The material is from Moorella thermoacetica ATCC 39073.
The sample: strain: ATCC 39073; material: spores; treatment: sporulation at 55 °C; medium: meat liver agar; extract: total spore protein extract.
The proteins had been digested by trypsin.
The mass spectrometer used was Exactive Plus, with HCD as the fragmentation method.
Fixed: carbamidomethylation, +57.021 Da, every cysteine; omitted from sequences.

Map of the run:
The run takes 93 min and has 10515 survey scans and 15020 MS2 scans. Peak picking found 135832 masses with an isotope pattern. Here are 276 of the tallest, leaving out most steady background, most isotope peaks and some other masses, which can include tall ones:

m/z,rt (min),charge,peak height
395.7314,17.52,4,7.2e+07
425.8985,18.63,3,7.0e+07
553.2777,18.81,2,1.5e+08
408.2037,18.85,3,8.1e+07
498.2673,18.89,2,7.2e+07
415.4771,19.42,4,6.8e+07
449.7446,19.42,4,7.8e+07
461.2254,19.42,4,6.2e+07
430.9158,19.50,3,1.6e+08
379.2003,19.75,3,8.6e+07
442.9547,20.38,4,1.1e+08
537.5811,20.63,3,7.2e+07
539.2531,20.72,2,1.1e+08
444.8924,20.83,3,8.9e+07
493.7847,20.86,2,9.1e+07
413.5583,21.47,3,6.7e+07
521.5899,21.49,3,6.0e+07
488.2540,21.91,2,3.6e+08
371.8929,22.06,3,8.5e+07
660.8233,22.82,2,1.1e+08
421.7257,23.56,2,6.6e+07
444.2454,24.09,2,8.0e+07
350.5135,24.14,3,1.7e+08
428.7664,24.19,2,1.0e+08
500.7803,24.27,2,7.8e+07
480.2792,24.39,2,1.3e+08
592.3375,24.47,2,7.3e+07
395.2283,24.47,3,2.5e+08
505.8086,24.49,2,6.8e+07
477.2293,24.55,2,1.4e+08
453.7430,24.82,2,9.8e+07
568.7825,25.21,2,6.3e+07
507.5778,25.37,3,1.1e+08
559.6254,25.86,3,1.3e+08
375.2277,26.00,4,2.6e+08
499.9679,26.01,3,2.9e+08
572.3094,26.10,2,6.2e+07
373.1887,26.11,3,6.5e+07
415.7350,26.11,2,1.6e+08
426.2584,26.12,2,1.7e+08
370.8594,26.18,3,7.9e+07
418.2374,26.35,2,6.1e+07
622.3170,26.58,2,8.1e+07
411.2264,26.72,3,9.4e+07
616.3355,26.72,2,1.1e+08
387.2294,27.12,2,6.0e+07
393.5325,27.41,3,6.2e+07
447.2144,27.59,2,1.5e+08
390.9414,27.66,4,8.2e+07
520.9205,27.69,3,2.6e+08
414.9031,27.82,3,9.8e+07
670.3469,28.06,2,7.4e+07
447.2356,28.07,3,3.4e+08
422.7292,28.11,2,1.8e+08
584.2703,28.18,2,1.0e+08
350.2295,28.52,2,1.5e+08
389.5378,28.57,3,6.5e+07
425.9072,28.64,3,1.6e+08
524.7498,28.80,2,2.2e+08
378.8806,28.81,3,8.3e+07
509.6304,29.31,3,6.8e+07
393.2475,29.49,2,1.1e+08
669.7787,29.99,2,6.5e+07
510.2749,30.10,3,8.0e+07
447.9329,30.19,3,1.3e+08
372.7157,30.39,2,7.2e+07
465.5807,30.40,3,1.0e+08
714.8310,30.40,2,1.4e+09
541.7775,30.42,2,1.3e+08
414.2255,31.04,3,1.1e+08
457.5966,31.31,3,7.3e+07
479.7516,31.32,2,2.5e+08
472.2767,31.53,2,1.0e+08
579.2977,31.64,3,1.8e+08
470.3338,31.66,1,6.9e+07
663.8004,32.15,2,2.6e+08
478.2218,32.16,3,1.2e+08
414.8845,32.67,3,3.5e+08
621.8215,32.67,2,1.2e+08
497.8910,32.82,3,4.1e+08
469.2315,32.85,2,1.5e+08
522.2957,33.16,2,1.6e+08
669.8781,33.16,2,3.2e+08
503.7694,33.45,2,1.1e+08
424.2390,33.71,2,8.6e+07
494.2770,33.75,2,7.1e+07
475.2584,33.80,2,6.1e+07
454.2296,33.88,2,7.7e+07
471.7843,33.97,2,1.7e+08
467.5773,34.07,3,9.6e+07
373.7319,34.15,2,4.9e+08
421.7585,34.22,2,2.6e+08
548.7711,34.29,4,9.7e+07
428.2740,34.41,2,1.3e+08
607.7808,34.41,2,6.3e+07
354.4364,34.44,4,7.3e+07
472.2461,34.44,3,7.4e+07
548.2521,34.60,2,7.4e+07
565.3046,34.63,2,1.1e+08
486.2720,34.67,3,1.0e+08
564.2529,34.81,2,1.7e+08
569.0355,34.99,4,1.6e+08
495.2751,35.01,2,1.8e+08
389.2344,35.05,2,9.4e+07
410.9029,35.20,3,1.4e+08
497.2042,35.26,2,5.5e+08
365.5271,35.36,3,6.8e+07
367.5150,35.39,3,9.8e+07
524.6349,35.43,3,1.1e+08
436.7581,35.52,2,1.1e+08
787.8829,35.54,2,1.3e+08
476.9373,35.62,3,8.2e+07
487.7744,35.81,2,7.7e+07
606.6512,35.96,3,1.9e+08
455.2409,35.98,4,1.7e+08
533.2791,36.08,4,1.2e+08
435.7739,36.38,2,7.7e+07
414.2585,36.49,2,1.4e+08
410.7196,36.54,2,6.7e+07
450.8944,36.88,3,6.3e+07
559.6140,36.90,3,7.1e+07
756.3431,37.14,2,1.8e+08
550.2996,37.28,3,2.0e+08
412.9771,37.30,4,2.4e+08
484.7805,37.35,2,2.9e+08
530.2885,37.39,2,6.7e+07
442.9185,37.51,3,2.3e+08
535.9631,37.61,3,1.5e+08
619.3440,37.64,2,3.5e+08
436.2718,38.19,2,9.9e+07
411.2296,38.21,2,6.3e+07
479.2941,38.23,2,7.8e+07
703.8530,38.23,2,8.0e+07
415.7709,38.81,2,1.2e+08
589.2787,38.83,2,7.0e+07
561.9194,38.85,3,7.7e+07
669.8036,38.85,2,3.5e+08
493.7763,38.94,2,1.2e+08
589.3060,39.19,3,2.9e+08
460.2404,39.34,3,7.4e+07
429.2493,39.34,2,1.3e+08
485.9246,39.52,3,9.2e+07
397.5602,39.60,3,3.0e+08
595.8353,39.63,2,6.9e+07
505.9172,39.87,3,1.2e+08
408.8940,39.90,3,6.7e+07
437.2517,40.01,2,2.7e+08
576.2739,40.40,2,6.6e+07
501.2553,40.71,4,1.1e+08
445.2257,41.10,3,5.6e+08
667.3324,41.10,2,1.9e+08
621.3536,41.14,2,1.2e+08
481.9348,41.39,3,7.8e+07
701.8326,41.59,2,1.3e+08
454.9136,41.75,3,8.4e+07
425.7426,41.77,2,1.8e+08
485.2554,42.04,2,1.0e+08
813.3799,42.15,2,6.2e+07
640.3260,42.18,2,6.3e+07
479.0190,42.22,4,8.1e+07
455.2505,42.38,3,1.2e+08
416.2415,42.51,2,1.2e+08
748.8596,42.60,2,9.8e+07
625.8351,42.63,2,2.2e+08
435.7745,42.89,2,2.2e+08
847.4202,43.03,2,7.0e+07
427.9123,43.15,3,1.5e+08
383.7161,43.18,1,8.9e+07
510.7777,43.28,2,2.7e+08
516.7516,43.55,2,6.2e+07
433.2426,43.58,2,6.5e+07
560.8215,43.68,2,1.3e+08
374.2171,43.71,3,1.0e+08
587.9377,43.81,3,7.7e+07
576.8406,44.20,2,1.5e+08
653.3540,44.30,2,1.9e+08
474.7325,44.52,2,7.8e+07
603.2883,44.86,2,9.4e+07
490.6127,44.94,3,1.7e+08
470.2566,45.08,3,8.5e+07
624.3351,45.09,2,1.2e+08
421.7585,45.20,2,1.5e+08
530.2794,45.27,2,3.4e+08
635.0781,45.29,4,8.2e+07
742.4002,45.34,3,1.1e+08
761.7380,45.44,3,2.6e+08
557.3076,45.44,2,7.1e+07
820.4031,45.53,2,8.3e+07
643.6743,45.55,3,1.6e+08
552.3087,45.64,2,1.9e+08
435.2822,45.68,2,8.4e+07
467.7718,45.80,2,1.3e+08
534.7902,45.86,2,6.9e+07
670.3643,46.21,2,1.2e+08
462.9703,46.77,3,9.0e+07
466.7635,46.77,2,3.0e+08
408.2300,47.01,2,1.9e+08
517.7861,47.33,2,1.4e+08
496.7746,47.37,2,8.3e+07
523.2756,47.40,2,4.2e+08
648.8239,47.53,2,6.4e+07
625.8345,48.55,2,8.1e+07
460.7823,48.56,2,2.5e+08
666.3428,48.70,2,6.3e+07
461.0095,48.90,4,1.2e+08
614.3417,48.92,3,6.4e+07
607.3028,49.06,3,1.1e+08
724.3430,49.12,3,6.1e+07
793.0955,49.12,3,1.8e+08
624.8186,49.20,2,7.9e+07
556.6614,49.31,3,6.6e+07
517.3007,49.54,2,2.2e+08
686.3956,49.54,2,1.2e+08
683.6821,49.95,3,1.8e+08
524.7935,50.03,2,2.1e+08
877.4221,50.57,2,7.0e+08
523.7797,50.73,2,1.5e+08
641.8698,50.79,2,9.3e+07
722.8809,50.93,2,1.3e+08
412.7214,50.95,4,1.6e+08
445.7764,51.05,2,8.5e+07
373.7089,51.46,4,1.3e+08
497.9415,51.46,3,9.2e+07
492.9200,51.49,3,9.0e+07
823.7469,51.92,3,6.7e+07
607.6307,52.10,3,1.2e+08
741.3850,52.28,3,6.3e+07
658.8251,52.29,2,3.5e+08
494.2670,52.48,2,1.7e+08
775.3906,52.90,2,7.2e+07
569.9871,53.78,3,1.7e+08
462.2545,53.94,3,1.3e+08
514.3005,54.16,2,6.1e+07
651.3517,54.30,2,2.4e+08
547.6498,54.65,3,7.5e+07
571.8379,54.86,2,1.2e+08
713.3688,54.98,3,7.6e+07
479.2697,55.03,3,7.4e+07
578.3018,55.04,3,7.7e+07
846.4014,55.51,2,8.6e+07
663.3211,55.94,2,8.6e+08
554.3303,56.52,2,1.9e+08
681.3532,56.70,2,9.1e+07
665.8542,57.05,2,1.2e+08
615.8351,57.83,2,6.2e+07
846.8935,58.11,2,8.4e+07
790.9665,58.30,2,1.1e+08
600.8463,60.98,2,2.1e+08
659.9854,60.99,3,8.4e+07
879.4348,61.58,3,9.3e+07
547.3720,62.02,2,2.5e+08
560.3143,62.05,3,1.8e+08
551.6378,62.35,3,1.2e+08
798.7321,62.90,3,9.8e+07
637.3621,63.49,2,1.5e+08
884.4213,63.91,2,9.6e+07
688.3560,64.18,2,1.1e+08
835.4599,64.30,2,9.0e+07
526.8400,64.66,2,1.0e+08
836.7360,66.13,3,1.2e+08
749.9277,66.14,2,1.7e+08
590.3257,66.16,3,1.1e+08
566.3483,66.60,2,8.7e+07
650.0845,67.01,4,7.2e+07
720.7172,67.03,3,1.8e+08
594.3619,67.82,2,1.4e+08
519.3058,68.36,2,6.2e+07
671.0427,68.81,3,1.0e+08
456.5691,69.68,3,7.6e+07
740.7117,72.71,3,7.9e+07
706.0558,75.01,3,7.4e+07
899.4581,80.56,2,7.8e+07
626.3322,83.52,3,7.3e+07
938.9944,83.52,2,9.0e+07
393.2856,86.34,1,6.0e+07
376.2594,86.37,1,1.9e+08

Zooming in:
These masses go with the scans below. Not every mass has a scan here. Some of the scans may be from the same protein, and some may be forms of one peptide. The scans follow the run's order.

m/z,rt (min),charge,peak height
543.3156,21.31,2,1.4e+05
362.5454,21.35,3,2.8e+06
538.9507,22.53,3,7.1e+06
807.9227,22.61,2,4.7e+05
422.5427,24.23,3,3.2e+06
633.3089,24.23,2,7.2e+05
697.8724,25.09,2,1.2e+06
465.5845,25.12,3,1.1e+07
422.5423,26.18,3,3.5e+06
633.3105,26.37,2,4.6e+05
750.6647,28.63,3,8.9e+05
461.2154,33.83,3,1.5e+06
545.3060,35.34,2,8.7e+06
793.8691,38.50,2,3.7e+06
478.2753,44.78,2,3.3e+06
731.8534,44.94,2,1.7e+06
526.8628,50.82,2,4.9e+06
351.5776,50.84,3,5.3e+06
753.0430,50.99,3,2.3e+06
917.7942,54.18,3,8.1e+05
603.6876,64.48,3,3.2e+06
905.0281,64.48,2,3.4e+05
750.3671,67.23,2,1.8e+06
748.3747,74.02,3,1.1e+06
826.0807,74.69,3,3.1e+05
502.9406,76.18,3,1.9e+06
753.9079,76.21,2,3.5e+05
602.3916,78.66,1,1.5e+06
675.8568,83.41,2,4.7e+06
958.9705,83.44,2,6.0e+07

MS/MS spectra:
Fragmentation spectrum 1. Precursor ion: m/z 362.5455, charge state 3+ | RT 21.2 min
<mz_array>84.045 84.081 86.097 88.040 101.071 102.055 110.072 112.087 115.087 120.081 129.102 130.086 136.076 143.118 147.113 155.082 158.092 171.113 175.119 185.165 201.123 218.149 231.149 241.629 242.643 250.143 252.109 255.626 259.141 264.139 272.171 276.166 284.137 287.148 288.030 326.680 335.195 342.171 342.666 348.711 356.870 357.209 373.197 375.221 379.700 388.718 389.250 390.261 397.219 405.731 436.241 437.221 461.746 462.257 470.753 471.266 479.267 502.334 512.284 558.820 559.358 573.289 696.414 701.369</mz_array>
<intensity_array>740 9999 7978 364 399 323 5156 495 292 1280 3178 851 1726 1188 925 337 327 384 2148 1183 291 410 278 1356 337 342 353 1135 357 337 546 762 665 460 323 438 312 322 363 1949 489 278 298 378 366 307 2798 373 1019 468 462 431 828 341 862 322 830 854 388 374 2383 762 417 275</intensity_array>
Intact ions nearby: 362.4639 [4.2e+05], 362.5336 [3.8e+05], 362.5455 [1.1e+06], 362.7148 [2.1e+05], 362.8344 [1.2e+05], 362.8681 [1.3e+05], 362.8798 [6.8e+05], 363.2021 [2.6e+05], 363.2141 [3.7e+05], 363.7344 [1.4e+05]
Match: KFNHGILTR (99%)
From: DNA-directed RNA polymerase subunit beta (rpoB, Q2RFN9)
Peak identities: 84.081 (Imm-K-NH3); 86.097 (Imm-L/I); 110.072 (Imm-H); 112.087 (Imm-R-NH3); 120.081 (Imm-F); 143.118 (internal GI-CO); 158.092 (y1-NH3); 171.113 (internal GI); 175.119 (y1); 252.109 (internal NH); 255.626 (b4-NH3++); 259.141 (b2-NH3); 264.139 (b4++); 284.137 (b5-NH3++); 348.711 (y6++); 356.870 (prec-NH3+++); 389.250 (y3); 397.219 (b7-NH3++); 405.731 (b7++); 470.753 (y8-NH3++); 479.267 (y8++); 502.334 (y4); 559.358 (y5); 696.414 (y6)

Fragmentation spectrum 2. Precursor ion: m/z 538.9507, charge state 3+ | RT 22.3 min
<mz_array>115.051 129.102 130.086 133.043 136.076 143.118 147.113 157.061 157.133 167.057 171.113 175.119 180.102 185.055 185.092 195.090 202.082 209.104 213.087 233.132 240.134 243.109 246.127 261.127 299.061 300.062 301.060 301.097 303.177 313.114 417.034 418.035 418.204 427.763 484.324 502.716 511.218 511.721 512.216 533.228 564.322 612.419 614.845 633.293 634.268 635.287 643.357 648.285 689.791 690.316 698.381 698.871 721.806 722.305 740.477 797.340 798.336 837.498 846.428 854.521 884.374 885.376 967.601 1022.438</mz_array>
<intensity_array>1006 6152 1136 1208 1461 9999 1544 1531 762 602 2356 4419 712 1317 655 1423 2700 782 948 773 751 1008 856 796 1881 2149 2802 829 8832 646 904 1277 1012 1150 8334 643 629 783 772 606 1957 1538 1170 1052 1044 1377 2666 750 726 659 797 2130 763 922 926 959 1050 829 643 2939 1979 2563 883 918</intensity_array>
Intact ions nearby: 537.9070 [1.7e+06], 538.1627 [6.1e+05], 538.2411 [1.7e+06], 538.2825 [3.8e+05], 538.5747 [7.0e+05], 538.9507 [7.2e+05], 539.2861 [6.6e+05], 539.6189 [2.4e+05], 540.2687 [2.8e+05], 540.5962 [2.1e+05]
Match: SNQGTCINQKPIVR (99%)
From: DNA-directed RNA polymerase subunit beta (rpoB, Q2RFN9)
Peak identities: 133.043 (Imm-C(cam)); 175.119 (y1); 185.055 (b2-NH3); 202.082 (b2); 313.114 (b3-NH3); 427.763 (y7++); 484.324 (y4); 564.322 (y9++); 612.419 (y5); 614.845 (y10++); 643.357 (y11++); 698.381 (y12-H2O++); 698.871 (y12-NH3++); 740.477 (y6); 837.498 (y7-NH3); 854.521 (y7); 967.601 (y8)

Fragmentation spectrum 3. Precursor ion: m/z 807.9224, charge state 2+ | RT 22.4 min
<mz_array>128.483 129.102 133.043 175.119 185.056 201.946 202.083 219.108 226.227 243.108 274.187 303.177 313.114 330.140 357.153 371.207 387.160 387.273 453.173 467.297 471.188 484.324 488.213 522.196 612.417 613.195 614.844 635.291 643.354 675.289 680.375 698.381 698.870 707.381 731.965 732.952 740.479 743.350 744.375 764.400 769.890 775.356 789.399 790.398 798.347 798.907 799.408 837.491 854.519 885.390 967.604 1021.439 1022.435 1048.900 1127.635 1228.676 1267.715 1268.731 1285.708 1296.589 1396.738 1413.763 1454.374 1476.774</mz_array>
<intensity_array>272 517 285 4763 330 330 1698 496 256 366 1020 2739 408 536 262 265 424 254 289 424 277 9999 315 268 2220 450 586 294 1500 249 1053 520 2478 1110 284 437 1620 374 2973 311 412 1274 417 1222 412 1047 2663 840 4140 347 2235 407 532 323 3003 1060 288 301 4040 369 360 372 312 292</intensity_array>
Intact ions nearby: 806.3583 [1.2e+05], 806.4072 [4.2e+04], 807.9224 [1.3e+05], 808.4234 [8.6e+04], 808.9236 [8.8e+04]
The same neutral mass as scan 2, at another charge and at about the same time. Shared peaks include scan 2's y1, y4, y5, y6, y7, y8, y10++ and y11++.
Match: SNQGTCINQKPIVR (99%)
From: DNA-directed RNA polymerase subunit beta (rpoB, Q2RFN9)
Peak identities: 133.043 (Imm-C(cam)); 175.119 (y1); 185.056 (b2-NH3); 202.083 (b2); 243.108 (internal NQ); 274.187 (y2); 313.114 (b3-NH3); 330.140 (b3); 387.160 (b4); 387.273 (y3); 467.297 (y4-NH3); 471.188 (b5-NH3); 484.324 (y4); 488.213 (b5); 612.417 (y5); 614.844 (y10++); 643.354 (y11++); 698.381 (y12-H2O++); 698.870 (y12-NH3++); 707.381 (y12++); 740.479 (y6); 764.400 (y13++); 798.907 (prec-H2O++); 799.408 (prec-NH3++); 837.491 (y7-NH3); 854.519 (y7); 967.604 (y8); 1127.635 (y9); 1228.676 (y10); 1285.708 (y11); 1396.738 (y12-NH3); 1413.763 (y12)

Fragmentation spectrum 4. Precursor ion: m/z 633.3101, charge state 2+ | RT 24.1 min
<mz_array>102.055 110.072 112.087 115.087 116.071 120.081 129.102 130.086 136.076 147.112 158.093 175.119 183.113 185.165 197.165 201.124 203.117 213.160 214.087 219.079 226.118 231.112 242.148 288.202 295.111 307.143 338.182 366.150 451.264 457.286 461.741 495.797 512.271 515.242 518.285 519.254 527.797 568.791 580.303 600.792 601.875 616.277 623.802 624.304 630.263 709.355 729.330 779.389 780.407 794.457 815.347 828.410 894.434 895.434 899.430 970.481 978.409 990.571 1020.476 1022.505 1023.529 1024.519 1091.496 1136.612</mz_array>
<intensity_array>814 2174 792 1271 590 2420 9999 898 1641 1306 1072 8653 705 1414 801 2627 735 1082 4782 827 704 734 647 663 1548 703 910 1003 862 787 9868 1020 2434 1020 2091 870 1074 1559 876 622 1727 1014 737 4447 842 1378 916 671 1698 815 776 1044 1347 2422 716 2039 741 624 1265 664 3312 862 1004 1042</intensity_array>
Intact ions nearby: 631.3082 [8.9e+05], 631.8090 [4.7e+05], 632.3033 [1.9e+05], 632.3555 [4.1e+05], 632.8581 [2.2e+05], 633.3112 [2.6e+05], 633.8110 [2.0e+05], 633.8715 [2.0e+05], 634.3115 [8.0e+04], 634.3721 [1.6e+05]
Match: EVDGREEYIR (99%)
From: DNA-directed RNA polymerase subunit beta (rpoB, Q2RFN9)
Peak identities: 102.055 (a1); 112.087 (Imm-R-NH3); 136.076 (Imm-Y); 158.093 (y1-NH3); 175.119 (y1); 201.124 (a2); 288.202 (y2); 451.264 (y3); 461.741 (y7++); 519.254 (y8++); 568.791 (y9++); 580.303 (y4); 624.304 (prec-H2O++); 709.355 (y5); 815.347 (b7); 978.409 (b8); 1020.476 (y8-NH3); 1091.496 (b9)

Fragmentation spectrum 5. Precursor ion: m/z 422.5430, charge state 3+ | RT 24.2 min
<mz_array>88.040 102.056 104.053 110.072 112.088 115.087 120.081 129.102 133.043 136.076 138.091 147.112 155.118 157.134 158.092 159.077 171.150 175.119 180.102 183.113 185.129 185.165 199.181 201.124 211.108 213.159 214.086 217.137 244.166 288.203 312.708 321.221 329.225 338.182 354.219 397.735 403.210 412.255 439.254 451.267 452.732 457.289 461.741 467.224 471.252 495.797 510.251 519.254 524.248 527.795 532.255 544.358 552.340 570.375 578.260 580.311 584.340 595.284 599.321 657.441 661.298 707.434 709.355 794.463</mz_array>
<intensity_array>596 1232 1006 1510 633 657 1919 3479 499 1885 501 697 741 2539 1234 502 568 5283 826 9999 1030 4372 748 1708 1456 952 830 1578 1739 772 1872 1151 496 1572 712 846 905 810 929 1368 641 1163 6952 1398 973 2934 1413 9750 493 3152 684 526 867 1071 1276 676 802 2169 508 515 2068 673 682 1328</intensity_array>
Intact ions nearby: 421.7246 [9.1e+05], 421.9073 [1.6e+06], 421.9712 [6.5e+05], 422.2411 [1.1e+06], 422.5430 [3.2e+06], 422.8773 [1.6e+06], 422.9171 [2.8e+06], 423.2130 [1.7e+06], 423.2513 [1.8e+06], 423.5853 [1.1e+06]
The same neutral mass as scan 4, in a different charge state and at about the same time. The peaks in common include that scan's y1, y2, y3, y4, y5, y7++ and y8++.
Match: EVDGREEYIR (99%)
From: DNA-directed RNA polymerase subunit beta (rpoB, Q2RFN9)
Peak identities: 88.040 (Imm-D); 102.056 (a1); 112.088 (Imm-R-NH3); 136.076 (Imm-Y); 158.092 (y1-NH3); 175.119 (y1); 201.124 (a2); 211.108 (b2-H2O); 288.203 (y2); 451.267 (y3); 452.732 (y7-H2O++); 461.741 (y7++); 510.251 (y8-H2O++); 519.254 (y8++); 578.260 (internal REEY); 580.311 (y4); 709.355 (y5)

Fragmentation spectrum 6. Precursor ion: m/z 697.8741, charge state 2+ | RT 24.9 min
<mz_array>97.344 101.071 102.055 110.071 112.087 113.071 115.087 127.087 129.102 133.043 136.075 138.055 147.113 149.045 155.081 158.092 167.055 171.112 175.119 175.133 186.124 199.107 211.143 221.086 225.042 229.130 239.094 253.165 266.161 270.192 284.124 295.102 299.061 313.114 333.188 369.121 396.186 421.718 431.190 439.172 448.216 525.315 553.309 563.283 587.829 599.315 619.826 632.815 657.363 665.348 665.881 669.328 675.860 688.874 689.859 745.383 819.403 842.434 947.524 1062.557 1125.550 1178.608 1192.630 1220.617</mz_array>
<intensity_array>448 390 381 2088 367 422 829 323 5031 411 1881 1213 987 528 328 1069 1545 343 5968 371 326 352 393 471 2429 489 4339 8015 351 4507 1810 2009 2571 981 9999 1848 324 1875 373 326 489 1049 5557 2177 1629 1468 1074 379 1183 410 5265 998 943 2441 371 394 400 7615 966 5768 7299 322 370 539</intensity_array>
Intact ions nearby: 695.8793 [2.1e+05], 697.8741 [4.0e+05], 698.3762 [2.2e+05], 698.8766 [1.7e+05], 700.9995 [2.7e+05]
Match: LRPGEPPTVDSAR (99%)
From: DNA-directed RNA polymerase subunit beta (rpoB, Q2RFN9)
Peak identities: 102.055 (Imm-E); 112.087 (Imm-R-NH3); 127.087 (internal PG-CO); 155.081 (internal PG); 158.092 (y1-NH3); 171.112 (internal PT-CO); 175.119 (y1); 199.107 (internal PT); 229.130 (y2-NH3); 253.165 (b2-NH3); 270.192 (b2); 284.124 (internal PGE); 333.188 (y3); 421.718 (y8++); 431.190 (y4-NH3); 448.216 (y4); 525.315 (a5); 553.309 (b5); 563.283 (y11++); 632.815 (y12-NH3++); 688.874 (prec-H2O++); 745.383 (y7); 842.434 (y8); 947.524 (b9); 1062.557 (b10); 1125.550 (y11); 1192.630 (a12); 1220.617 (b12)

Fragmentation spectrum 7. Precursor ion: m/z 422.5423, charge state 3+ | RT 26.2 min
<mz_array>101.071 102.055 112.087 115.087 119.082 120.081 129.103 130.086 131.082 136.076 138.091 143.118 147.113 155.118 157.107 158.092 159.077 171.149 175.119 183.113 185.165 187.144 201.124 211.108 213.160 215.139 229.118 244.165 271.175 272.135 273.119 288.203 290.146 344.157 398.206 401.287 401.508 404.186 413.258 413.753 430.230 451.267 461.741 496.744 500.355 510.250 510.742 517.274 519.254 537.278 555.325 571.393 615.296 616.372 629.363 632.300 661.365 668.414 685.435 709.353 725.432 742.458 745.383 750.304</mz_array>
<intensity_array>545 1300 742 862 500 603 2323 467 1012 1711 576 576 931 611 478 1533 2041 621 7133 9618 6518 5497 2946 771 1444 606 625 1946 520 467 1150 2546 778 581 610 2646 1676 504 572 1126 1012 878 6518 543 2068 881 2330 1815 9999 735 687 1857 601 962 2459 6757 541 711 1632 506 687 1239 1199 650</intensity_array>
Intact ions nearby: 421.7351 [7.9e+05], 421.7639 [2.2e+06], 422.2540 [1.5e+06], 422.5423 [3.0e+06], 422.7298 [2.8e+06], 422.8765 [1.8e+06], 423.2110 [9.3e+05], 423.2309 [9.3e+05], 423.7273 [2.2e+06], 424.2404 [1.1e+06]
The same neutral mass as scan 4, in a different charge state, but 2 min later. The peaks in common include that scan's y1, y2, y3, y5, y7++ and y8++.
Match: EVDGREEYIR (99%)
From: DNA-directed RNA polymerase subunit beta (rpoB, Q2RFN9)
Peak identities: 102.055 (a1); 112.087 (Imm-R-NH3); 136.076 (Imm-Y); 157.107 (y1-H2O); 158.092 (y1-NH3); 175.119 (y1); 201.124 (a2); 211.108 (b2-H2O); 229.118 (b2); 271.175 (y2-NH3); 288.203 (y2); 451.267 (y3); 461.741 (y7++); 510.250 (y8-H2O++); 510.742 (y8-NH3++); 519.254 (y8++); 709.353 (y5)
Probable co-eluting peptide: TGNAVILR [z=2] - 159.077 (b2); 273.119 (b3); 344.157 (b4); 401.287 (y3); 500.355 (y4); 571.393 (y5); 685.435 (y6); 742.458 (y7)

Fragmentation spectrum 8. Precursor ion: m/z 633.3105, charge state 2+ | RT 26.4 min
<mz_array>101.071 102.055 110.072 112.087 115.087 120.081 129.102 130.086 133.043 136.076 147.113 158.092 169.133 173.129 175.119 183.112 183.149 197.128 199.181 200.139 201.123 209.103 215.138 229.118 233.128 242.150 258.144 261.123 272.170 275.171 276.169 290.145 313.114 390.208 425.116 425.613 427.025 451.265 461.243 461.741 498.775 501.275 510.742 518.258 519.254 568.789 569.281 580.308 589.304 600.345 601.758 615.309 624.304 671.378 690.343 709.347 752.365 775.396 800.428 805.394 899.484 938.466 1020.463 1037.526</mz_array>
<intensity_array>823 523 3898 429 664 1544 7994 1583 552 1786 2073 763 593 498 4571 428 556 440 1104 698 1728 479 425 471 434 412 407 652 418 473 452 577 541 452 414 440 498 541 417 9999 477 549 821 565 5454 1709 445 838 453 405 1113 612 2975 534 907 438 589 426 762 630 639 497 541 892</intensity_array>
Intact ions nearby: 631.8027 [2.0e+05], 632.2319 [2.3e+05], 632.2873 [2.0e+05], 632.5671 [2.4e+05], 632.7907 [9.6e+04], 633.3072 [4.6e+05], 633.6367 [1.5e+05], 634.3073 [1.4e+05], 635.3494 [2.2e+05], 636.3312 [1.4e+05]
The same neutral mass as scan 5, at another charge, but 2 min later. The peaks in common include scan 5's y1, y3, y4, y5, y7++ and y8++.
Match: EVDGREEYIR (99%)
From: DNA-directed RNA polymerase subunit beta (rpoB, Q2RFN9)
Peak identities: 102.055 (a1); 112.087 (Imm-R-NH3); 136.076 (Imm-Y); 158.092 (y1-NH3); 175.119 (y1); 201.123 (a2); 229.118 (b2); 451.265 (y3); 461.741 (y7++); 510.742 (y8-NH3++); 519.254 (y8++); 568.789 (y9++); 580.308 (y4); 624.304 (prec-H2O++); 709.347 (y5)

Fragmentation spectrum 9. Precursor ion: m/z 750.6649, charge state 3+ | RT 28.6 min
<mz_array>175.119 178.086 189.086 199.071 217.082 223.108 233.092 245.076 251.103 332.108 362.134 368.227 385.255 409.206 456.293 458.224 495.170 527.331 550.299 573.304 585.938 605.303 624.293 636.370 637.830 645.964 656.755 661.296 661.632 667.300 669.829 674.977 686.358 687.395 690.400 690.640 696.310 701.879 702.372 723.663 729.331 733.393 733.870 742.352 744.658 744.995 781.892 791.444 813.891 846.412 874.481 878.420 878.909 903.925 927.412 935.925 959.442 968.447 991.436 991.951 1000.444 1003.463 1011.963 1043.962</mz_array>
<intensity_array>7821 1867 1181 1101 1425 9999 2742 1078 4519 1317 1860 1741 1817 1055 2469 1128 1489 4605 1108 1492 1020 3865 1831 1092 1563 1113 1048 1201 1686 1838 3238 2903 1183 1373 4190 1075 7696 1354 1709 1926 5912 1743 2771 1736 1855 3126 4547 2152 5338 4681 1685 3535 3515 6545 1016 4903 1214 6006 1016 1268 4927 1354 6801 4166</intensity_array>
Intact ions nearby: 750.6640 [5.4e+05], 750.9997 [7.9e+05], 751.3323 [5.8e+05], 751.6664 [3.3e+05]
Match: YSEDECKERDM[Oxidation]TYAAPLR (99%)
From: DNA-directed RNA polymerase subunit beta (rpoB, Q2RFN9)
Peak identities: 175.119 (y1); 189.086 (internal SE-CO); 199.071 (internal SE-H2O); 217.082 (internal SE); 223.108 (a2); 233.092 (b2-H2O); 245.076 (internal ED); 251.103 (b2); 332.108 (internal SED); 362.134 (b3-H2O); 368.227 (y3-NH3); 385.255 (y3); 456.293 (y4); 495.170 (b4); 527.331 (y5); 573.304 (y10-CH4SO++); 605.303 (y10++); 637.830 (y11-CH4SO++); 656.755 (b10++); 667.300 (y16+++); 669.829 (y11++); 690.400 (y6); 696.310 (y17+++); 701.879 (y12-CH4SO++); 729.331 (prec-CH4SO+++); 733.870 (y12++); 744.658 (prec-H2O+++); 744.995 (prec-NH3+++); 781.892 (y13-CH4SO++); 791.444 (y7); 813.891 (y13++); 846.412 (y14-CH4SO++); 874.481 (y8-CH4SO); 878.420 (y14++); 903.925 (y15-CH4SO++); 927.412 (y15-NH3++); 935.925 (y15++); 968.447 (y16-CH4SO++); 991.436 (y16-H2O++); 1000.444 (y16++); 1011.963 (y17-CH4SO++); 1043.962 (y17++)

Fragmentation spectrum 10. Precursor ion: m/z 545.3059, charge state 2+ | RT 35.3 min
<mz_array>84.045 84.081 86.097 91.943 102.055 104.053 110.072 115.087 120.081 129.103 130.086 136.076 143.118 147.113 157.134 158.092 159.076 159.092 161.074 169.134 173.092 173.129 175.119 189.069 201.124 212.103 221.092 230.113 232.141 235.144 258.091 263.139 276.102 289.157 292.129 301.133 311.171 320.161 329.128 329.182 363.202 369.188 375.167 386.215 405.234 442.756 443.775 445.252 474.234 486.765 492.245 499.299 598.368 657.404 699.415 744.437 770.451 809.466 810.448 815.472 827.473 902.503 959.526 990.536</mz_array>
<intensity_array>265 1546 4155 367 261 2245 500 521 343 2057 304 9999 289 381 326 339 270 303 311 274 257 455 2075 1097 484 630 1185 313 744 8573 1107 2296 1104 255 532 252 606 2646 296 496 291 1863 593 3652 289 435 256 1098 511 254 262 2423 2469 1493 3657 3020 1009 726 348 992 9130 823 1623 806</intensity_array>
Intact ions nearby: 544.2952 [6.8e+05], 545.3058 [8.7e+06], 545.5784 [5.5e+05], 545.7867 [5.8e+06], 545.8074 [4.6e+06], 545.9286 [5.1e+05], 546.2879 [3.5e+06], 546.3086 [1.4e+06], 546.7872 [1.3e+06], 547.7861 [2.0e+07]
Match: VYGATVIPNR (99%)
From: DNA-directed RNA polymerase subunit beta (rpoB, Q2RFN9)
Peak identities: 86.097 (Imm-L/I); 136.076 (Imm-Y); 158.092 (y1-NH3); 173.092 (internal AT); 173.129 (internal TV-CO); 175.119 (y1); 201.124 (internal TV); 212.103 (internal PN); 221.092 (internal YG); 230.113 (internal GAT); 235.144 (a2); 263.139 (b2); 292.129 (internal YGA); 320.161 (b3); 329.182 (internal GATV); 369.188 (y3-NH3); 386.215 (y3); 405.234 (y8-H2O++); 474.234 (b5-H2O); 486.765 (y9-H2O++); 492.245 (b5); 499.299 (y4); 598.368 (y5); 699.415 (y6); 770.451 (y7); 809.466 (y8-H2O); 810.448 (y8-NH3); 827.473 (y8); 990.536 (y9)
Probable co-eluting peptide: MGSASIVNVGR [z=2] - 189.069 (b2); 232.141 (y2); 276.102 (b3); 445.252 (y4); 657.404 (y6); 744.437 (y7); 815.472 (y8); 902.503 (y9); 959.526 (y10)

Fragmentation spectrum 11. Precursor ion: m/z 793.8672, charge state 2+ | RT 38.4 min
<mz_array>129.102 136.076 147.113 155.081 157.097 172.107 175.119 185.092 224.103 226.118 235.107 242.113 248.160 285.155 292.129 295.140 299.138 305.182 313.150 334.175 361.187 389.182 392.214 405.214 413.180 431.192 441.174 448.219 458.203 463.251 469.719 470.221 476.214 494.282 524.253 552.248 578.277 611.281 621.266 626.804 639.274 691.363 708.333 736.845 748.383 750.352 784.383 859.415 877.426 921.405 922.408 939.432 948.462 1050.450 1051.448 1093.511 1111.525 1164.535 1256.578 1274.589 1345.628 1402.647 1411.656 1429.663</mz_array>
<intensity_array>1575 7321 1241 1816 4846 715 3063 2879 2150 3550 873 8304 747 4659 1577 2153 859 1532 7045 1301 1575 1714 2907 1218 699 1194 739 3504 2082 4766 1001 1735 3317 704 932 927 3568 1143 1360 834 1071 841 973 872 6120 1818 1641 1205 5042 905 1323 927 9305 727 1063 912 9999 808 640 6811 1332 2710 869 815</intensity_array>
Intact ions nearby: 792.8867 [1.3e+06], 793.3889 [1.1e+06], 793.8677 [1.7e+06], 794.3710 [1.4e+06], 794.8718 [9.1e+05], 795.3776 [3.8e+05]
Match: SPGAYYAEGIDASGTK (99%)
From: DNA-directed RNA polymerase subunit beta (rpoB, Q2RFN9)
Peak identities: 129.102 (y1-H2O); 136.076 (Imm-Y); 147.113 (y1); 155.081 (internal PG); 157.097 (a2); 185.092 (b2); 224.103 (b3-H2O); 226.118 (internal PGA); 235.107 (internal AY); 242.113 (b3); 248.160 (y2); 285.155 (a4); 292.129 (internal GAY); 295.140 (b4-H2O); 305.182 (y3); 313.150 (b4); 389.182 (internal PGAY); 392.214 (y4); 448.219 (a5); 458.203 (b5-H2O); 463.251 (y5); 476.214 (b5); 552.248 (internal PGAYY); 578.277 (y6); 611.281 (a6); 621.266 (b6-H2O); 639.274 (b6); 691.363 (y7); 748.383 (y8); 750.352 (y15++); 859.415 (y9-H2O); 877.426 (y9); 948.462 (y10); 1093.511 (y11-H2O); 1111.525 (y11); 1256.578 (y12-H2O); 1274.589 (y12); 1345.628 (y13); 1402.647 (y14)

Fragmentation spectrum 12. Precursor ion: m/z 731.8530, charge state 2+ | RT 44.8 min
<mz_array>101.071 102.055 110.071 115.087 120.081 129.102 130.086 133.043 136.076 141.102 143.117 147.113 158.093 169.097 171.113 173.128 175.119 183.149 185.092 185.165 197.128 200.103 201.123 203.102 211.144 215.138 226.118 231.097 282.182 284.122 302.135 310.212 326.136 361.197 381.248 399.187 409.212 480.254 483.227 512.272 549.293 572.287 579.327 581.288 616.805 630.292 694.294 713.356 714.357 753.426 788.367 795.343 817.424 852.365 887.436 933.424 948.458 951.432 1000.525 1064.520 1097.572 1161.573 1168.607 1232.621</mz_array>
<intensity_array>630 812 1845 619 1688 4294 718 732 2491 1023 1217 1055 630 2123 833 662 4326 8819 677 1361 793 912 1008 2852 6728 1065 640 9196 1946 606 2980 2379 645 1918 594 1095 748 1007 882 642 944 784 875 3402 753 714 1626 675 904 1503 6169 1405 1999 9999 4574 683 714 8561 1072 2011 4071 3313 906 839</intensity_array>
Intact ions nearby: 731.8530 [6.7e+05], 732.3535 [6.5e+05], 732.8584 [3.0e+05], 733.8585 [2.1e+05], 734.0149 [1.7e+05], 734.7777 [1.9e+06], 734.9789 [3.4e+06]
Match: TEAPIVGTGM[Oxidation]EWR (99%)
From: DNA-directed RNA polymerase subunit beta (rpoB, Q2RFN9)
Peak identities: 102.055 (Imm-E); 141.102 (internal AP-CO); 158.093 (y1-NH3); 169.097 (internal AP); 175.119 (y1); 183.149 (internal PI-CO); 203.102 (a2); 211.144 (internal PI); 231.097 (b2); 282.182 (internal API); 284.122 (b3-H2O); 302.135 (b3); 310.212 (internal PIV); 361.197 (y2); 381.248 (internal APIV); 399.187 (b4); 512.272 (b5); 549.293 (y10-CH4SO++); 572.287 (y10-H2O++); 581.288 (y10++); 616.805 (y11++); 694.294 (y5); 788.367 (y7-CH4SO); 795.343 (y6); 852.365 (y7); 887.436 (y8-CH4SO); 933.424 (y8-H2O); 951.432 (y8); 1000.525 (y9-CH4SO); 1064.520 (y9); 1097.572 (y10-CH4SO); 1161.573 (y10); 1168.607 (y11-CH4SO)

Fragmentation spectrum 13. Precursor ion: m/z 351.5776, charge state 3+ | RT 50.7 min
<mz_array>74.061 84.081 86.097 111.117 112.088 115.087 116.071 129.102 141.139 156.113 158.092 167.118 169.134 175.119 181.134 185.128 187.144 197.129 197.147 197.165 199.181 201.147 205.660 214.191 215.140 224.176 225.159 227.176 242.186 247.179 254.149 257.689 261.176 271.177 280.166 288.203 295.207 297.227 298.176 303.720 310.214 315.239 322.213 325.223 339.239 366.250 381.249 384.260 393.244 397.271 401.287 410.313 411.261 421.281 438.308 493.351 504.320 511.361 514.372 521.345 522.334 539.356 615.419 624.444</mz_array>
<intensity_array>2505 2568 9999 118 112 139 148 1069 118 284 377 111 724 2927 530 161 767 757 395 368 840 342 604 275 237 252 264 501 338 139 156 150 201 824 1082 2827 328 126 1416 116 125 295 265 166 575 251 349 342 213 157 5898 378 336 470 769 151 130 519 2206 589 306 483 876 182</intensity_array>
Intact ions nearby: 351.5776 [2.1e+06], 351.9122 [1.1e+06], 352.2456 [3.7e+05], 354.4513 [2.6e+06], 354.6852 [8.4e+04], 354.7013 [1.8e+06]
Match: KIPVTILLR (99%)
From: DNA-directed RNA polymerase subunit beta (rpoB, Q2RFN9)
Peak identities: 74.061 (Imm-T); 84.081 (Imm-K-NH3); 86.097 (Imm-L/I); 112.088 (Imm-R-NH3); 158.092 (y1-NH3); 169.134 (internal PV-CO); 175.119 (y1); 187.144 (internal TI-CO); 197.129 (internal PV); 199.181 (internal IL-CO); 201.147 (y3++); 214.191 (a2); 215.140 (internal TI); 224.176 (b2-H2O); 225.159 (b2-NH3); 227.176 (internal IL); 242.186 (b2); 257.689 (y4++); 261.176 (b5-H2O++); 271.177 (y2-NH3); 280.166 (internal PVT-H2O); 288.203 (y2); 298.176 (internal PVT); 310.214 (internal IPV); 322.213 (b3-NH3); 339.239 (b3); 384.260 (y3-NH3); 397.271 (y7-H2O++); 401.287 (y3); 410.313 (a4); 411.261 (internal IPVT); 421.281 (b4-NH3); 438.308 (b4); 511.361 (a5); 514.372 (y4); 521.345 (b5-H2O); 522.334 (b5-NH3); 539.356 (b5); 615.419 (y5)

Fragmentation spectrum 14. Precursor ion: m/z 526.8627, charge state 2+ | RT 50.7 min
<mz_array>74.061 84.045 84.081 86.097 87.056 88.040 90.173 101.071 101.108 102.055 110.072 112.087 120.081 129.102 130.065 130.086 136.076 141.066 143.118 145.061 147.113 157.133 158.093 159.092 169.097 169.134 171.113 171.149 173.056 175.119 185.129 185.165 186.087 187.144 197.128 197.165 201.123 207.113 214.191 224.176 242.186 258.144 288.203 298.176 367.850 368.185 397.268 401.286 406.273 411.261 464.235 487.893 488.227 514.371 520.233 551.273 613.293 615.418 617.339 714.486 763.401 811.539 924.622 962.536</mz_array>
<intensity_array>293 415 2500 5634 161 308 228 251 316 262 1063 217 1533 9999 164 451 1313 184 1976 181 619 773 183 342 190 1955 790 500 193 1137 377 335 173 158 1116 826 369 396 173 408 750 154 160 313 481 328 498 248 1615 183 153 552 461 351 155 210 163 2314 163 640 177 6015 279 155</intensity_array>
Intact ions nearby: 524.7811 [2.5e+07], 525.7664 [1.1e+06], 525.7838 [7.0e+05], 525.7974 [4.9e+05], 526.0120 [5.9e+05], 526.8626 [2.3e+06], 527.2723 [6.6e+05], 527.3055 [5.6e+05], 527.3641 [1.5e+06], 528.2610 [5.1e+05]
The same neutral mass as scan 13, at another charge and at about the same time. Shared peaks include scan 13's b2, y1, y2, y3, y4 and y5.
Match: KIPVTILLR (99%)
From: DNA-directed RNA polymerase subunit beta (rpoB, Q2RFN9)
Peak identities: 74.061 (Imm-T); 84.081 (Imm-K-NH3); 86.097 (Imm-L/I); 101.108 (a1); 112.087 (Imm-R-NH3); 158.093 (y1-NH3); 175.119 (y1); 214.191 (a2); 224.176 (b2-H2O); 242.186 (b2); 288.203 (y2); 298.176 (internal PVT); 397.268 (y7-H2O++); 401.286 (y3); 406.273 (y7++); 411.261 (internal IPVT); 514.371 (y4); 615.418 (y5); 714.486 (y6); 811.539 (y7); 924.622 (y8)

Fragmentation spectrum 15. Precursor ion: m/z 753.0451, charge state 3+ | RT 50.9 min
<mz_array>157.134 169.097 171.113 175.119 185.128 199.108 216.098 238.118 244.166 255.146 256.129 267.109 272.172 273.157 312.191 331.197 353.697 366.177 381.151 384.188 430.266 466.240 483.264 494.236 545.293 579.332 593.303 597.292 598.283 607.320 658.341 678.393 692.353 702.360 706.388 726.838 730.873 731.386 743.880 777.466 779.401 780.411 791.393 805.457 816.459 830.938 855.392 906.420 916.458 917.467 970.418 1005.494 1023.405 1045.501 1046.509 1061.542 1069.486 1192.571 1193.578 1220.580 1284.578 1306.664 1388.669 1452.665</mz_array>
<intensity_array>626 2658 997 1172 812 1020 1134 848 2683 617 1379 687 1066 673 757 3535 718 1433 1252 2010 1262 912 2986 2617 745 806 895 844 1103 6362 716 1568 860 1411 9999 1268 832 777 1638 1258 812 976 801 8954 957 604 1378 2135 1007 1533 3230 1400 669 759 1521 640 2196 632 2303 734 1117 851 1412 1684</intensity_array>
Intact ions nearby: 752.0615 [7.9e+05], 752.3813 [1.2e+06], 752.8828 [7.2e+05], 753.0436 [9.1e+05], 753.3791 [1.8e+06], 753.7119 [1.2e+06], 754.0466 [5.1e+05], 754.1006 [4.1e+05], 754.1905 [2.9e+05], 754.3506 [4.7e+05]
Match: HGGEILVVPASQVDYM[Oxidation]DVSPK (99%)
From: DNA-directed RNA polymerase subunit beta (rpoB, Q2RFN9)
Peak identities: 169.097 (internal PA); 216.098 (internal SQ); 238.118 (internal PAS-H2O); 244.166 (y2); 256.129 (internal PAS); 331.197 (y3); 353.697 (b7++); 381.151 (b4); 384.188 (internal PASQ); 430.266 (y4); 466.240 (a5); 494.236 (b5); 545.293 (y5); 598.283 (internal PASQVD); 607.320 (b6); 678.393 (a7); 706.388 (b7); 726.838 (y13++); 777.466 (a8); 791.393 (y7-CH4SO); 805.457 (b8); 855.392 (y7); 906.420 (y8-CH4SO); 970.418 (y8); 1005.494 (y9-CH4SO); 1069.486 (y9); 1220.580 (y11-CH4SO); 1284.578 (y11); 1388.669 (y13-CH4SO); 1452.665 (y13)

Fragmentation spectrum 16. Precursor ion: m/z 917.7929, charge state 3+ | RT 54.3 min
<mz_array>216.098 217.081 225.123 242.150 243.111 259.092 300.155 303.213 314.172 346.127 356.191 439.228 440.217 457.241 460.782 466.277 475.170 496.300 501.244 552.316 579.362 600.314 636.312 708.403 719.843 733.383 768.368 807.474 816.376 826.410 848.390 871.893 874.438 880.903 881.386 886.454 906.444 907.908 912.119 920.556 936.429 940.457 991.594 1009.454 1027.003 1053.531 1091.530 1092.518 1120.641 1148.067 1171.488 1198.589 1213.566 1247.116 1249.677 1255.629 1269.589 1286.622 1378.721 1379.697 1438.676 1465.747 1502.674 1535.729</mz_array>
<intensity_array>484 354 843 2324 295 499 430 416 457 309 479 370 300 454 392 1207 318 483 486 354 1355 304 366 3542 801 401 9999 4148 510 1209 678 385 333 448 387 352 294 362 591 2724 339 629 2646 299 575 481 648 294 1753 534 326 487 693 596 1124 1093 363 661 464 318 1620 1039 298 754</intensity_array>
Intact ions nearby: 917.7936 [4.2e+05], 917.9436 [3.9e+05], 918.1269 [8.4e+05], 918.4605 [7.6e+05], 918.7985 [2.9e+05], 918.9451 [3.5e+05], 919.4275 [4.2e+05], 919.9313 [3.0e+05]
Match: IQNTLEKDNTESEEEALVEIYKR (99%)
From: DNA-directed RNA polymerase subunit beta (rpoB, Q2RFN9)
Peak identities: 216.098 (internal NT); 217.081 (internal ES); 225.123 (b2-NH3); 242.150 (b2); 259.092 (internal EE); 303.213 (y2); 314.172 (internal EAL); 346.127 (internal ESE); 356.191 (b3); 439.228 (b4-H2O); 440.217 (b4-NH3); 457.241 (b4); 460.782 (y7++); 466.277 (y3); 475.170 (internal ESEE); 496.300 (y8++); 552.316 (b5-H2O); 579.362 (y4); 708.403 (y5); 733.383 (y12++); 807.474 (y6); 816.376 (b14++); 871.893 (b15-H2O++); 880.903 (b15++); 907.908 (b16-NH3++); 912.119 (prec-NH3+++); 920.556 (y7); 991.594 (y8); 1027.003 (y17++); 1091.530 (y18++); 1120.641 (y9); 1148.067 (y19++); 1198.589 (y20++); 1247.116 (y21-NH3++); 1249.677 (y10); 1255.629 (y21++); 1269.589 (b11-NH3); 1286.622 (b11); 1378.721 (y11); 1465.747 (y12)
Probable co-eluting peptide: GELPPQCLNPEVYYR [z=2] - 300.155 (b3); 501.244 (y3); 600.314 (y4); 826.410 (y6); 940.457 (y7); 1053.531 (y8); 1213.566 (y9); 1438.676 (y11); 1535.729 (y12)

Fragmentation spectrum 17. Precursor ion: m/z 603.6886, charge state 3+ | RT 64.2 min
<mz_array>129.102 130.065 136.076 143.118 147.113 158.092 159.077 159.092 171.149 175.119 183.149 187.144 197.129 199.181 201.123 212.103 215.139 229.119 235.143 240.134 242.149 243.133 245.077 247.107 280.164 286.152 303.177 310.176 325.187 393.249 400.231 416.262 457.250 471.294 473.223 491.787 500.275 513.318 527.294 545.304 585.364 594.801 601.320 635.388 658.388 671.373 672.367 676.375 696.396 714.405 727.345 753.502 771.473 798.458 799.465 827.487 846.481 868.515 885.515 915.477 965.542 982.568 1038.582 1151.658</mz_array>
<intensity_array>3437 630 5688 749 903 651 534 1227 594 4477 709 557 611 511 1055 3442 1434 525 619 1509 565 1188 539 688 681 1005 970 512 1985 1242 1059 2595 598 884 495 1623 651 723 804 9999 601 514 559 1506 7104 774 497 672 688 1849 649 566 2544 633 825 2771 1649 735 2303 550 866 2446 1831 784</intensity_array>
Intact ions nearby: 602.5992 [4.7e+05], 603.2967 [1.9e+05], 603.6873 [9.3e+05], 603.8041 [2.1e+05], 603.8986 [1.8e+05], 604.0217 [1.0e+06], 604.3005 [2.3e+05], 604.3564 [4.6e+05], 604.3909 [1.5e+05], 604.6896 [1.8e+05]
Match: IKETLELPNLIEIQR (98%)
From: DNA-directed RNA polymerase subunit beta (rpoB, Q2RFN9)
Peak identities: 158.092 (y1-NH3); 175.119 (y1); 187.144 (internal TL-CO); 197.129 (internal TL-H2O); 212.103 (internal PN); 215.139 (internal TL); 242.149 (internal IQ); 243.133 (internal LE); 286.152 (y2-NH3); 303.177 (y2); 325.187 (internal LPN); 416.262 (y3); 473.223 (internal ETLE); 491.787 (y8++); 527.294 (y4-H2O); 545.304 (y4); 585.364 (b5); 658.388 (y5); 696.396 (b6-H2O); 714.405 (b6); 771.473 (y6); 827.487 (b7); 885.515 (y7); 965.542 (y8-NH3); 982.568 (y8); 1038.582 (b9); 1151.658 (b10)

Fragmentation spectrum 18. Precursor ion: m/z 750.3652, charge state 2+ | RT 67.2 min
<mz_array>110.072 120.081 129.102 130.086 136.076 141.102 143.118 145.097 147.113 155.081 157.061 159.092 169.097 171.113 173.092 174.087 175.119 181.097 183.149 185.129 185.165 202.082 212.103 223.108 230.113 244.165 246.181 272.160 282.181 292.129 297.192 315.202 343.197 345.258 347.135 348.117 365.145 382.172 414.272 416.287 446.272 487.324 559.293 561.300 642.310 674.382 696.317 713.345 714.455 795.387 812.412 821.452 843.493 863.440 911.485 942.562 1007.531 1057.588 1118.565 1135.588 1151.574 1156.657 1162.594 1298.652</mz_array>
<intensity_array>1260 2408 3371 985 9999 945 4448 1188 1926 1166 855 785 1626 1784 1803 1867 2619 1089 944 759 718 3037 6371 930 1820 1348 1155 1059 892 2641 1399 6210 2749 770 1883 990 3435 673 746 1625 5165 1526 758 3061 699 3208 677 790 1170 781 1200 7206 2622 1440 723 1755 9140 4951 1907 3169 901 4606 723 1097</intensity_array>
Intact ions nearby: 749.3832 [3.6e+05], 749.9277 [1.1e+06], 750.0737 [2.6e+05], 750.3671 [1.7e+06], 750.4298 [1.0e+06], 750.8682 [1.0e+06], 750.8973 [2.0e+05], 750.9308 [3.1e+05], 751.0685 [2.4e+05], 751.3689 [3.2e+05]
Match: NSYQWFIDTGLR (99%)
From: DNA-directed RNA polymerase subunit beta (rpoB, Q2RFN9)
Peak identities: 120.081 (Imm-F); 136.076 (Imm-Y); 143.118 (internal GL-CO); 159.092 (Imm-W); 171.113 (internal GL); 174.087 (a2); 175.119 (y1); 202.082 (b2); 272.160 (internal TGL); 292.129 (internal YQ); 347.135 (b3-H2O); 348.117 (b3-NH3); 365.145 (b3); 446.272 (y4); 559.293 (y9-H2O++); 561.300 (y5); 674.382 (y6); 821.452 (y7); 1007.531 (y8); 1118.565 (y9-NH3); 1135.588 (y9); 1298.652 (y10)
Probable co-eluting peptide: ATGIVDVENLAAVVK [z=2] - 147.113 (y1); 173.092 (b2); 230.113 (b3); 246.181 (y2); 343.197 (b4); 416.287 (y4); 487.324 (y5); 714.455 (y7); 843.493 (y8); 942.562 (y9); 1057.588 (y10); 1156.657 (y11)

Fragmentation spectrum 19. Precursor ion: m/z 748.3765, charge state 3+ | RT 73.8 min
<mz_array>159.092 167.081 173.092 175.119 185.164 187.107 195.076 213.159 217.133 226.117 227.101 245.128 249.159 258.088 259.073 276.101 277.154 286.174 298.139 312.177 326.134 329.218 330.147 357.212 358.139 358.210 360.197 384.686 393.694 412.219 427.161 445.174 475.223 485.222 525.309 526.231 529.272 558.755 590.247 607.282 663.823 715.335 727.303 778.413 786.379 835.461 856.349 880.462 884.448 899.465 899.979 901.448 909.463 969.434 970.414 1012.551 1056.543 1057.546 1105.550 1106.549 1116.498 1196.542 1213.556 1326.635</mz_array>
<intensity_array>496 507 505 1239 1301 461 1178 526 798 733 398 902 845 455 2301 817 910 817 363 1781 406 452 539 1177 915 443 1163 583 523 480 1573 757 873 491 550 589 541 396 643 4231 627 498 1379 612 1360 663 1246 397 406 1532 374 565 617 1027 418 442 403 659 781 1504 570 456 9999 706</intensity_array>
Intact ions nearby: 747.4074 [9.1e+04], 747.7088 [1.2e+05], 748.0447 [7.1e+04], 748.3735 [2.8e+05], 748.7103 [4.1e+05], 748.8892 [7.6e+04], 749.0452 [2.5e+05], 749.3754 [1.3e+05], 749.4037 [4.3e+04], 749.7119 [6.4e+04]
Match: QM[Oxidation]VSVATALIPFLEHDDANR (99%)
From: DNA-directed RNA polymerase subunit beta (rpoB, Q2RFN9)
Peak identities: 173.092 (internal AT); 175.119 (y1); 187.107 (internal VS); 217.133 (internal PF-CO); 245.128 (internal PF); 258.088 (b2-H2O); 259.073 (b2-NH3); 276.101 (b2); 286.174 (internal VSV); 357.212 (internal VSVA); 358.139 (b3-NH3); 358.210 (internal IPF); 360.197 (y3); 445.174 (b4-NH3); 475.223 (y4); 485.222 (y8++); 558.755 (y9++); 590.247 (y5); 607.282 (y10++); 663.823 (y11++); 715.335 (b7-H2O); 727.303 (y6); 786.379 (b8-H2O); 856.349 (y7); 899.465 (b9-H2O); 969.434 (y8); 1012.551 (b10-H2O); 1116.498 (y9); 1196.542 (y10-NH3); 1213.556 (y10); 1326.635 (y11)

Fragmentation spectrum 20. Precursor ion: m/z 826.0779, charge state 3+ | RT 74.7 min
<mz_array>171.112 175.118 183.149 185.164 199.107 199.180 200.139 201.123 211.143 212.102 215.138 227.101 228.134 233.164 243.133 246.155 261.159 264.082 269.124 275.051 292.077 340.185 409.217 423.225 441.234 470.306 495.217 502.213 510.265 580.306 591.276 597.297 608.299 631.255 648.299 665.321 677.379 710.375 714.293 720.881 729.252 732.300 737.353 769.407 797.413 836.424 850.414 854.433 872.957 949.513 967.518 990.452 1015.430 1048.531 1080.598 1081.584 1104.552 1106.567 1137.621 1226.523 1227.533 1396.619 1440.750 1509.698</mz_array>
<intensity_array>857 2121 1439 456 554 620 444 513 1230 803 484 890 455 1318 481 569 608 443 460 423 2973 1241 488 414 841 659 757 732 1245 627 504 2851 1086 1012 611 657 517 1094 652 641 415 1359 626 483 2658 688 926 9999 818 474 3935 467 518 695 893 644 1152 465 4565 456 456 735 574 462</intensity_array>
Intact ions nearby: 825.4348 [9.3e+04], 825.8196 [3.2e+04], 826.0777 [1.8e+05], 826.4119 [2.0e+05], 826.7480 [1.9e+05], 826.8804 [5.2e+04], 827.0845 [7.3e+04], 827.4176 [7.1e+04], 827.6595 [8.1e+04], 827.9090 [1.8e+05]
Match: MCPIETPEGPNIGLIGSLSTYAR (99%)
From: DNA-directed RNA polymerase subunit beta (rpoB, Q2RFN9)
Peak identities: 171.112 (internal IG); 175.118 (y1); 183.149 (internal PI-CO); 199.107 (internal TP); 200.139 (internal NI-CO); 201.123 (internal SL); 211.143 (internal PI); 212.102 (internal PN); 215.138 (internal IE-CO); 227.101 (internal PE); 228.134 (internal NI); 243.133 (internal IE); 246.155 (y2); 264.082 (a2); 269.124 (internal GPN); 292.077 (b2); 340.185 (internal PIE); 409.217 (y3); 441.234 (internal PIET); 495.217 (internal PEGPN); 502.213 (b4); 510.265 (y4); 597.297 (y5); 608.299 (internal PEGPNI); 631.255 (b5); 710.375 (y6); 714.293 (b6-H2O); 732.300 (b6); 797.413 (y7); 836.424 (y8-H2O); 854.433 (y8); 872.957 (y17++); 949.513 (y9-H2O); 967.518 (y9); 1080.598 (y10); 1137.621 (y11); 1226.523 (b11); 1227.533 (b11 iso1); 1396.619 (b13); 1509.698 (b14)

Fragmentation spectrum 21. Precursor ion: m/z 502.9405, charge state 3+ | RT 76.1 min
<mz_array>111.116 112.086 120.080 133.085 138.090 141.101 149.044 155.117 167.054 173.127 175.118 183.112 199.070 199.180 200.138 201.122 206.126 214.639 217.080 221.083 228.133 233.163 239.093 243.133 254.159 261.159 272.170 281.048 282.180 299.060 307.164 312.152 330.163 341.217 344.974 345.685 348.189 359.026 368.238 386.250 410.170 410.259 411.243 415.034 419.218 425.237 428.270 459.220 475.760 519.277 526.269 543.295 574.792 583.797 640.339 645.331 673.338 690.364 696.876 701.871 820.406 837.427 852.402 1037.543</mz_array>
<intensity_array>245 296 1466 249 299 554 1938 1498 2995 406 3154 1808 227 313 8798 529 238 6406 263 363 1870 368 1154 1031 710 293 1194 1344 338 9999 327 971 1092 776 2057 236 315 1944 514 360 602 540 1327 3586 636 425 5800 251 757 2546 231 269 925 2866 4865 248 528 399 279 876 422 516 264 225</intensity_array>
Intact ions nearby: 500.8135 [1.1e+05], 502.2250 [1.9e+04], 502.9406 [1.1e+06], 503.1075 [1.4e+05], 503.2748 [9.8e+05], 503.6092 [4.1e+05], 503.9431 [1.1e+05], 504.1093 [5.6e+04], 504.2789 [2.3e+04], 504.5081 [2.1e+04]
Match: NLLESLFFDPRR (99%)
From: DNA-directed RNA polymerase subunit beta (rpoB, Q2RFN9)
Peak identities: 112.086 (Imm-R-NH3); 120.080 (Imm-F); 173.127 (internal SL-CO); 175.118 (y1); 183.112 (internal SL-H2O); 199.070 (internal ES-H2O); 200.138 (a2); 201.122 (internal SL); 206.126 (y3-NH3++); 214.639 (y3++); 217.080 (internal ES); 228.133 (b2); 233.163 (internal LF-CO); 243.133 (internal LE); 254.159 (internal PR); 261.159 (internal LF); 312.152 (internal LES-H2O); 330.163 (internal LES); 341.217 (b3); 345.685 (y5++); 348.189 (internal SLF); 410.170 (internal FFD); 410.259 (y3-H2O); 411.243 (y3-NH3); 419.218 (y6++); 428.270 (y3); 475.760 (y7++); 519.277 (y8++); 526.269 (y4-NH3); 543.295 (y4); 574.792 (y9-H2O++); 583.797 (y9++); 640.339 (y10++); 673.338 (y5-NH3); 690.364 (y5); 696.876 (y11++); 820.406 (y6-NH3); 837.427 (y6); 1037.543 (y8)

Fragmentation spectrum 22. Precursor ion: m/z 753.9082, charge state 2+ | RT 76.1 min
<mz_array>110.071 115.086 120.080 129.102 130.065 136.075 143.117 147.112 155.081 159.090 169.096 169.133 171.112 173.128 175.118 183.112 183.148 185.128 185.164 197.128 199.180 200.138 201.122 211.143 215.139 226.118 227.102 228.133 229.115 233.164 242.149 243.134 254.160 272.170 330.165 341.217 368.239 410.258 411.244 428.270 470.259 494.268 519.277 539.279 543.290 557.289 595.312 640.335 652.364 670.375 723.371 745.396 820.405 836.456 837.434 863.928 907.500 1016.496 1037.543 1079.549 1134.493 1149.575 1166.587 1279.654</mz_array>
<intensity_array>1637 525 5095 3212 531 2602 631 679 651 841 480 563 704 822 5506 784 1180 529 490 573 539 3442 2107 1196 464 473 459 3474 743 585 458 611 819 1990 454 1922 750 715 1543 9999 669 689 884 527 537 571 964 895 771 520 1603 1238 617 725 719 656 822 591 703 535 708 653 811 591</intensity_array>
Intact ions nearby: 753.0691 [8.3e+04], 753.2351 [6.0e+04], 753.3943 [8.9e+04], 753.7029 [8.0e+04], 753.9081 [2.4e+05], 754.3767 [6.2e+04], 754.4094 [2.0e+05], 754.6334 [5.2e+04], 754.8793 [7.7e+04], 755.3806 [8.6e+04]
The same neutral mass as scan 21, in a different charge state and at about the same time. The peaks in common include scan 21's b3, y1, y3, y4, y6, y8, y8++ and y10++.
Match: NLLESLFFDPRR (99%)
From: DNA-directed RNA polymerase subunit beta (rpoB, Q2RFN9)
Peak identities: 120.080 (Imm-F); 173.128 (internal SL-CO); 175.118 (y1); 183.112 (internal SL-H2O); 200.138 (a2); 201.122 (internal SL); 215.139 (internal LE-CO); 228.133 (b2); 243.134 (internal LE); 254.160 (internal PR); 330.165 (internal LES); 341.217 (b3); 410.258 (y3-H2O); 411.244 (y3-NH3); 428.270 (y3); 470.259 (b4); 519.277 (y8++); 539.279 (b5-H2O); 543.290 (y4); 557.289 (b5); 640.335 (y10++); 652.364 (b6-H2O); 670.375 (b6); 745.396 (prec-NH3++); 820.405 (y6-NH3); 837.434 (y6); 1037.543 (y8); 1079.549 (b9); 1149.575 (y9-NH3); 1166.587 (y9); 1279.654 (y10)

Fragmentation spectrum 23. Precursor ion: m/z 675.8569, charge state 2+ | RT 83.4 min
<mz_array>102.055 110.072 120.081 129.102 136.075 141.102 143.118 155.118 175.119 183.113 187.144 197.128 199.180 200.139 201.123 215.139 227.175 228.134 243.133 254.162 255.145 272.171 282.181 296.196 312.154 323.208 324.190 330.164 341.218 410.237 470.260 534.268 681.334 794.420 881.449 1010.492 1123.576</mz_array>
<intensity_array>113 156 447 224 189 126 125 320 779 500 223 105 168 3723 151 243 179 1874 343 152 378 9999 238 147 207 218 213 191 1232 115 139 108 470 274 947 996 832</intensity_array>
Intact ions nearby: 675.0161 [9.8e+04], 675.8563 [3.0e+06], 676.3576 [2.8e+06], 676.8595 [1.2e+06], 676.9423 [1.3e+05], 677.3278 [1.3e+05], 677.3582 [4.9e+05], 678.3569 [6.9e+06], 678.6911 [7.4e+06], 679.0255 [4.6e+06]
Against scan 21, this peptide measures about 156.10 Da lighter. Recurring here: that scan's b2, b3 and y1. Shifted by that mass: scan 21's y3 to 272.171 (y2 here), y5 to 534.268 (y4 here), y6 to 681.334 (y5 here), y8 to 881.449 (y7 here).
Match: NLLESLFFDPR (99%)
From: DNA-directed RNA polymerase subunit beta (rpoB, Q2RFN9)
Peak identities: 102.055 (Imm-E); 120.081 (Imm-F); 175.119 (y1); 183.113 (internal SL-H2O); 199.180 (internal LL-CO); 200.139 (a2); 201.123 (internal SL); 215.139 (internal LE-CO); 227.175 (internal LL); 228.134 (b2); 243.133 (internal LE); 254.162 (y2-H2O); 255.145 (y2-NH3); 272.171 (y2); 312.154 (internal LES-H2O); 323.208 (b3-H2O); 324.190 (b3-NH3); 330.164 (internal LES); 341.218 (b3); 470.260 (b4); 534.268 (y4); 681.334 (y5); 794.420 (y6); 881.449 (y7); 1010.492 (y8); 1123.576 (y9)

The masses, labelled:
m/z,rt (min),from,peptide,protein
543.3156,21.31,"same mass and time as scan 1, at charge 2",KFNHGILTR,rpoB
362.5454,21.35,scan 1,KFNHGILTR,rpoB
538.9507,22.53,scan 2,SNQGTCINQKPIVR,rpoB
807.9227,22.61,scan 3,SNQGTCINQKPIVR,rpoB
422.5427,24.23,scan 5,EVDGREEYIR,rpoB
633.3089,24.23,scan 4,EVDGREEYIR,rpoB
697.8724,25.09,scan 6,LRPGEPPTVDSAR,rpoB
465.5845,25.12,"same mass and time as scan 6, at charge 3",LRPGEPPTVDSAR,rpoB
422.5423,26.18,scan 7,EVDGREEYIR,rpoB
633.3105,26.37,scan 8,EVDGREEYIR,rpoB
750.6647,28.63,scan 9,YSEDECKERDM[Oxidation]TYAAPLR,rpoB
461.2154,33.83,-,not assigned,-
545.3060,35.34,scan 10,VYGATVIPNR,rpoB
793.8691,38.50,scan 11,SPGAYYAEGIDASGTK,rpoB
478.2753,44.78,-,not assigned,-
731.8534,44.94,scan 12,TEAPIVGTGM[Oxidation]EWR,rpoB
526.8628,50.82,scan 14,KIPVTILLR,rpoB
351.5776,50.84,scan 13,KIPVTILLR,rpoB
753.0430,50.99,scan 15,HGGEILVVPASQVDYM[Oxidation]DVSPK,rpoB
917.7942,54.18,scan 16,IQNTLEKDNTESEEEALVEIYKR,rpoB
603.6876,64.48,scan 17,IKETLELPNLIEIQR,rpoB
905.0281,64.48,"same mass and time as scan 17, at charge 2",IKETLELPNLIEIQR,rpoB
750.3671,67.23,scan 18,NSYQWFIDTGLR,rpoB
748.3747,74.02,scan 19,QM[Oxidation]VSVATALIPFLEHDDANR,rpoB
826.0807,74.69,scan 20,MCPIETPEGPNIGLIGSLSTYAR,rpoB
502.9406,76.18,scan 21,NLLESLFFDPRR,rpoB
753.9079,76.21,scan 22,NLLESLFFDPRR,rpoB
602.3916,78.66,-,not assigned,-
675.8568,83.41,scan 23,NLLESLFFDPR,rpoB
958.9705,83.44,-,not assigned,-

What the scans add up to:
- Scans 1, 2, 3, 4, 5, 6, 7, 8, 9, 10, 11, 12, 13, 14, 15, 16, 17, 18, 19, 20, 21, 22 and 23: 17 peptides of DNA-directed RNA polymerase subunit beta (rpoB, Q2RFN9). These scans cover residues 18-44, 74-91, 139-164, 187-195, 215-262, 276-294, 434-456, 516-556, 573-585 and 630-643 of its 1141 residues.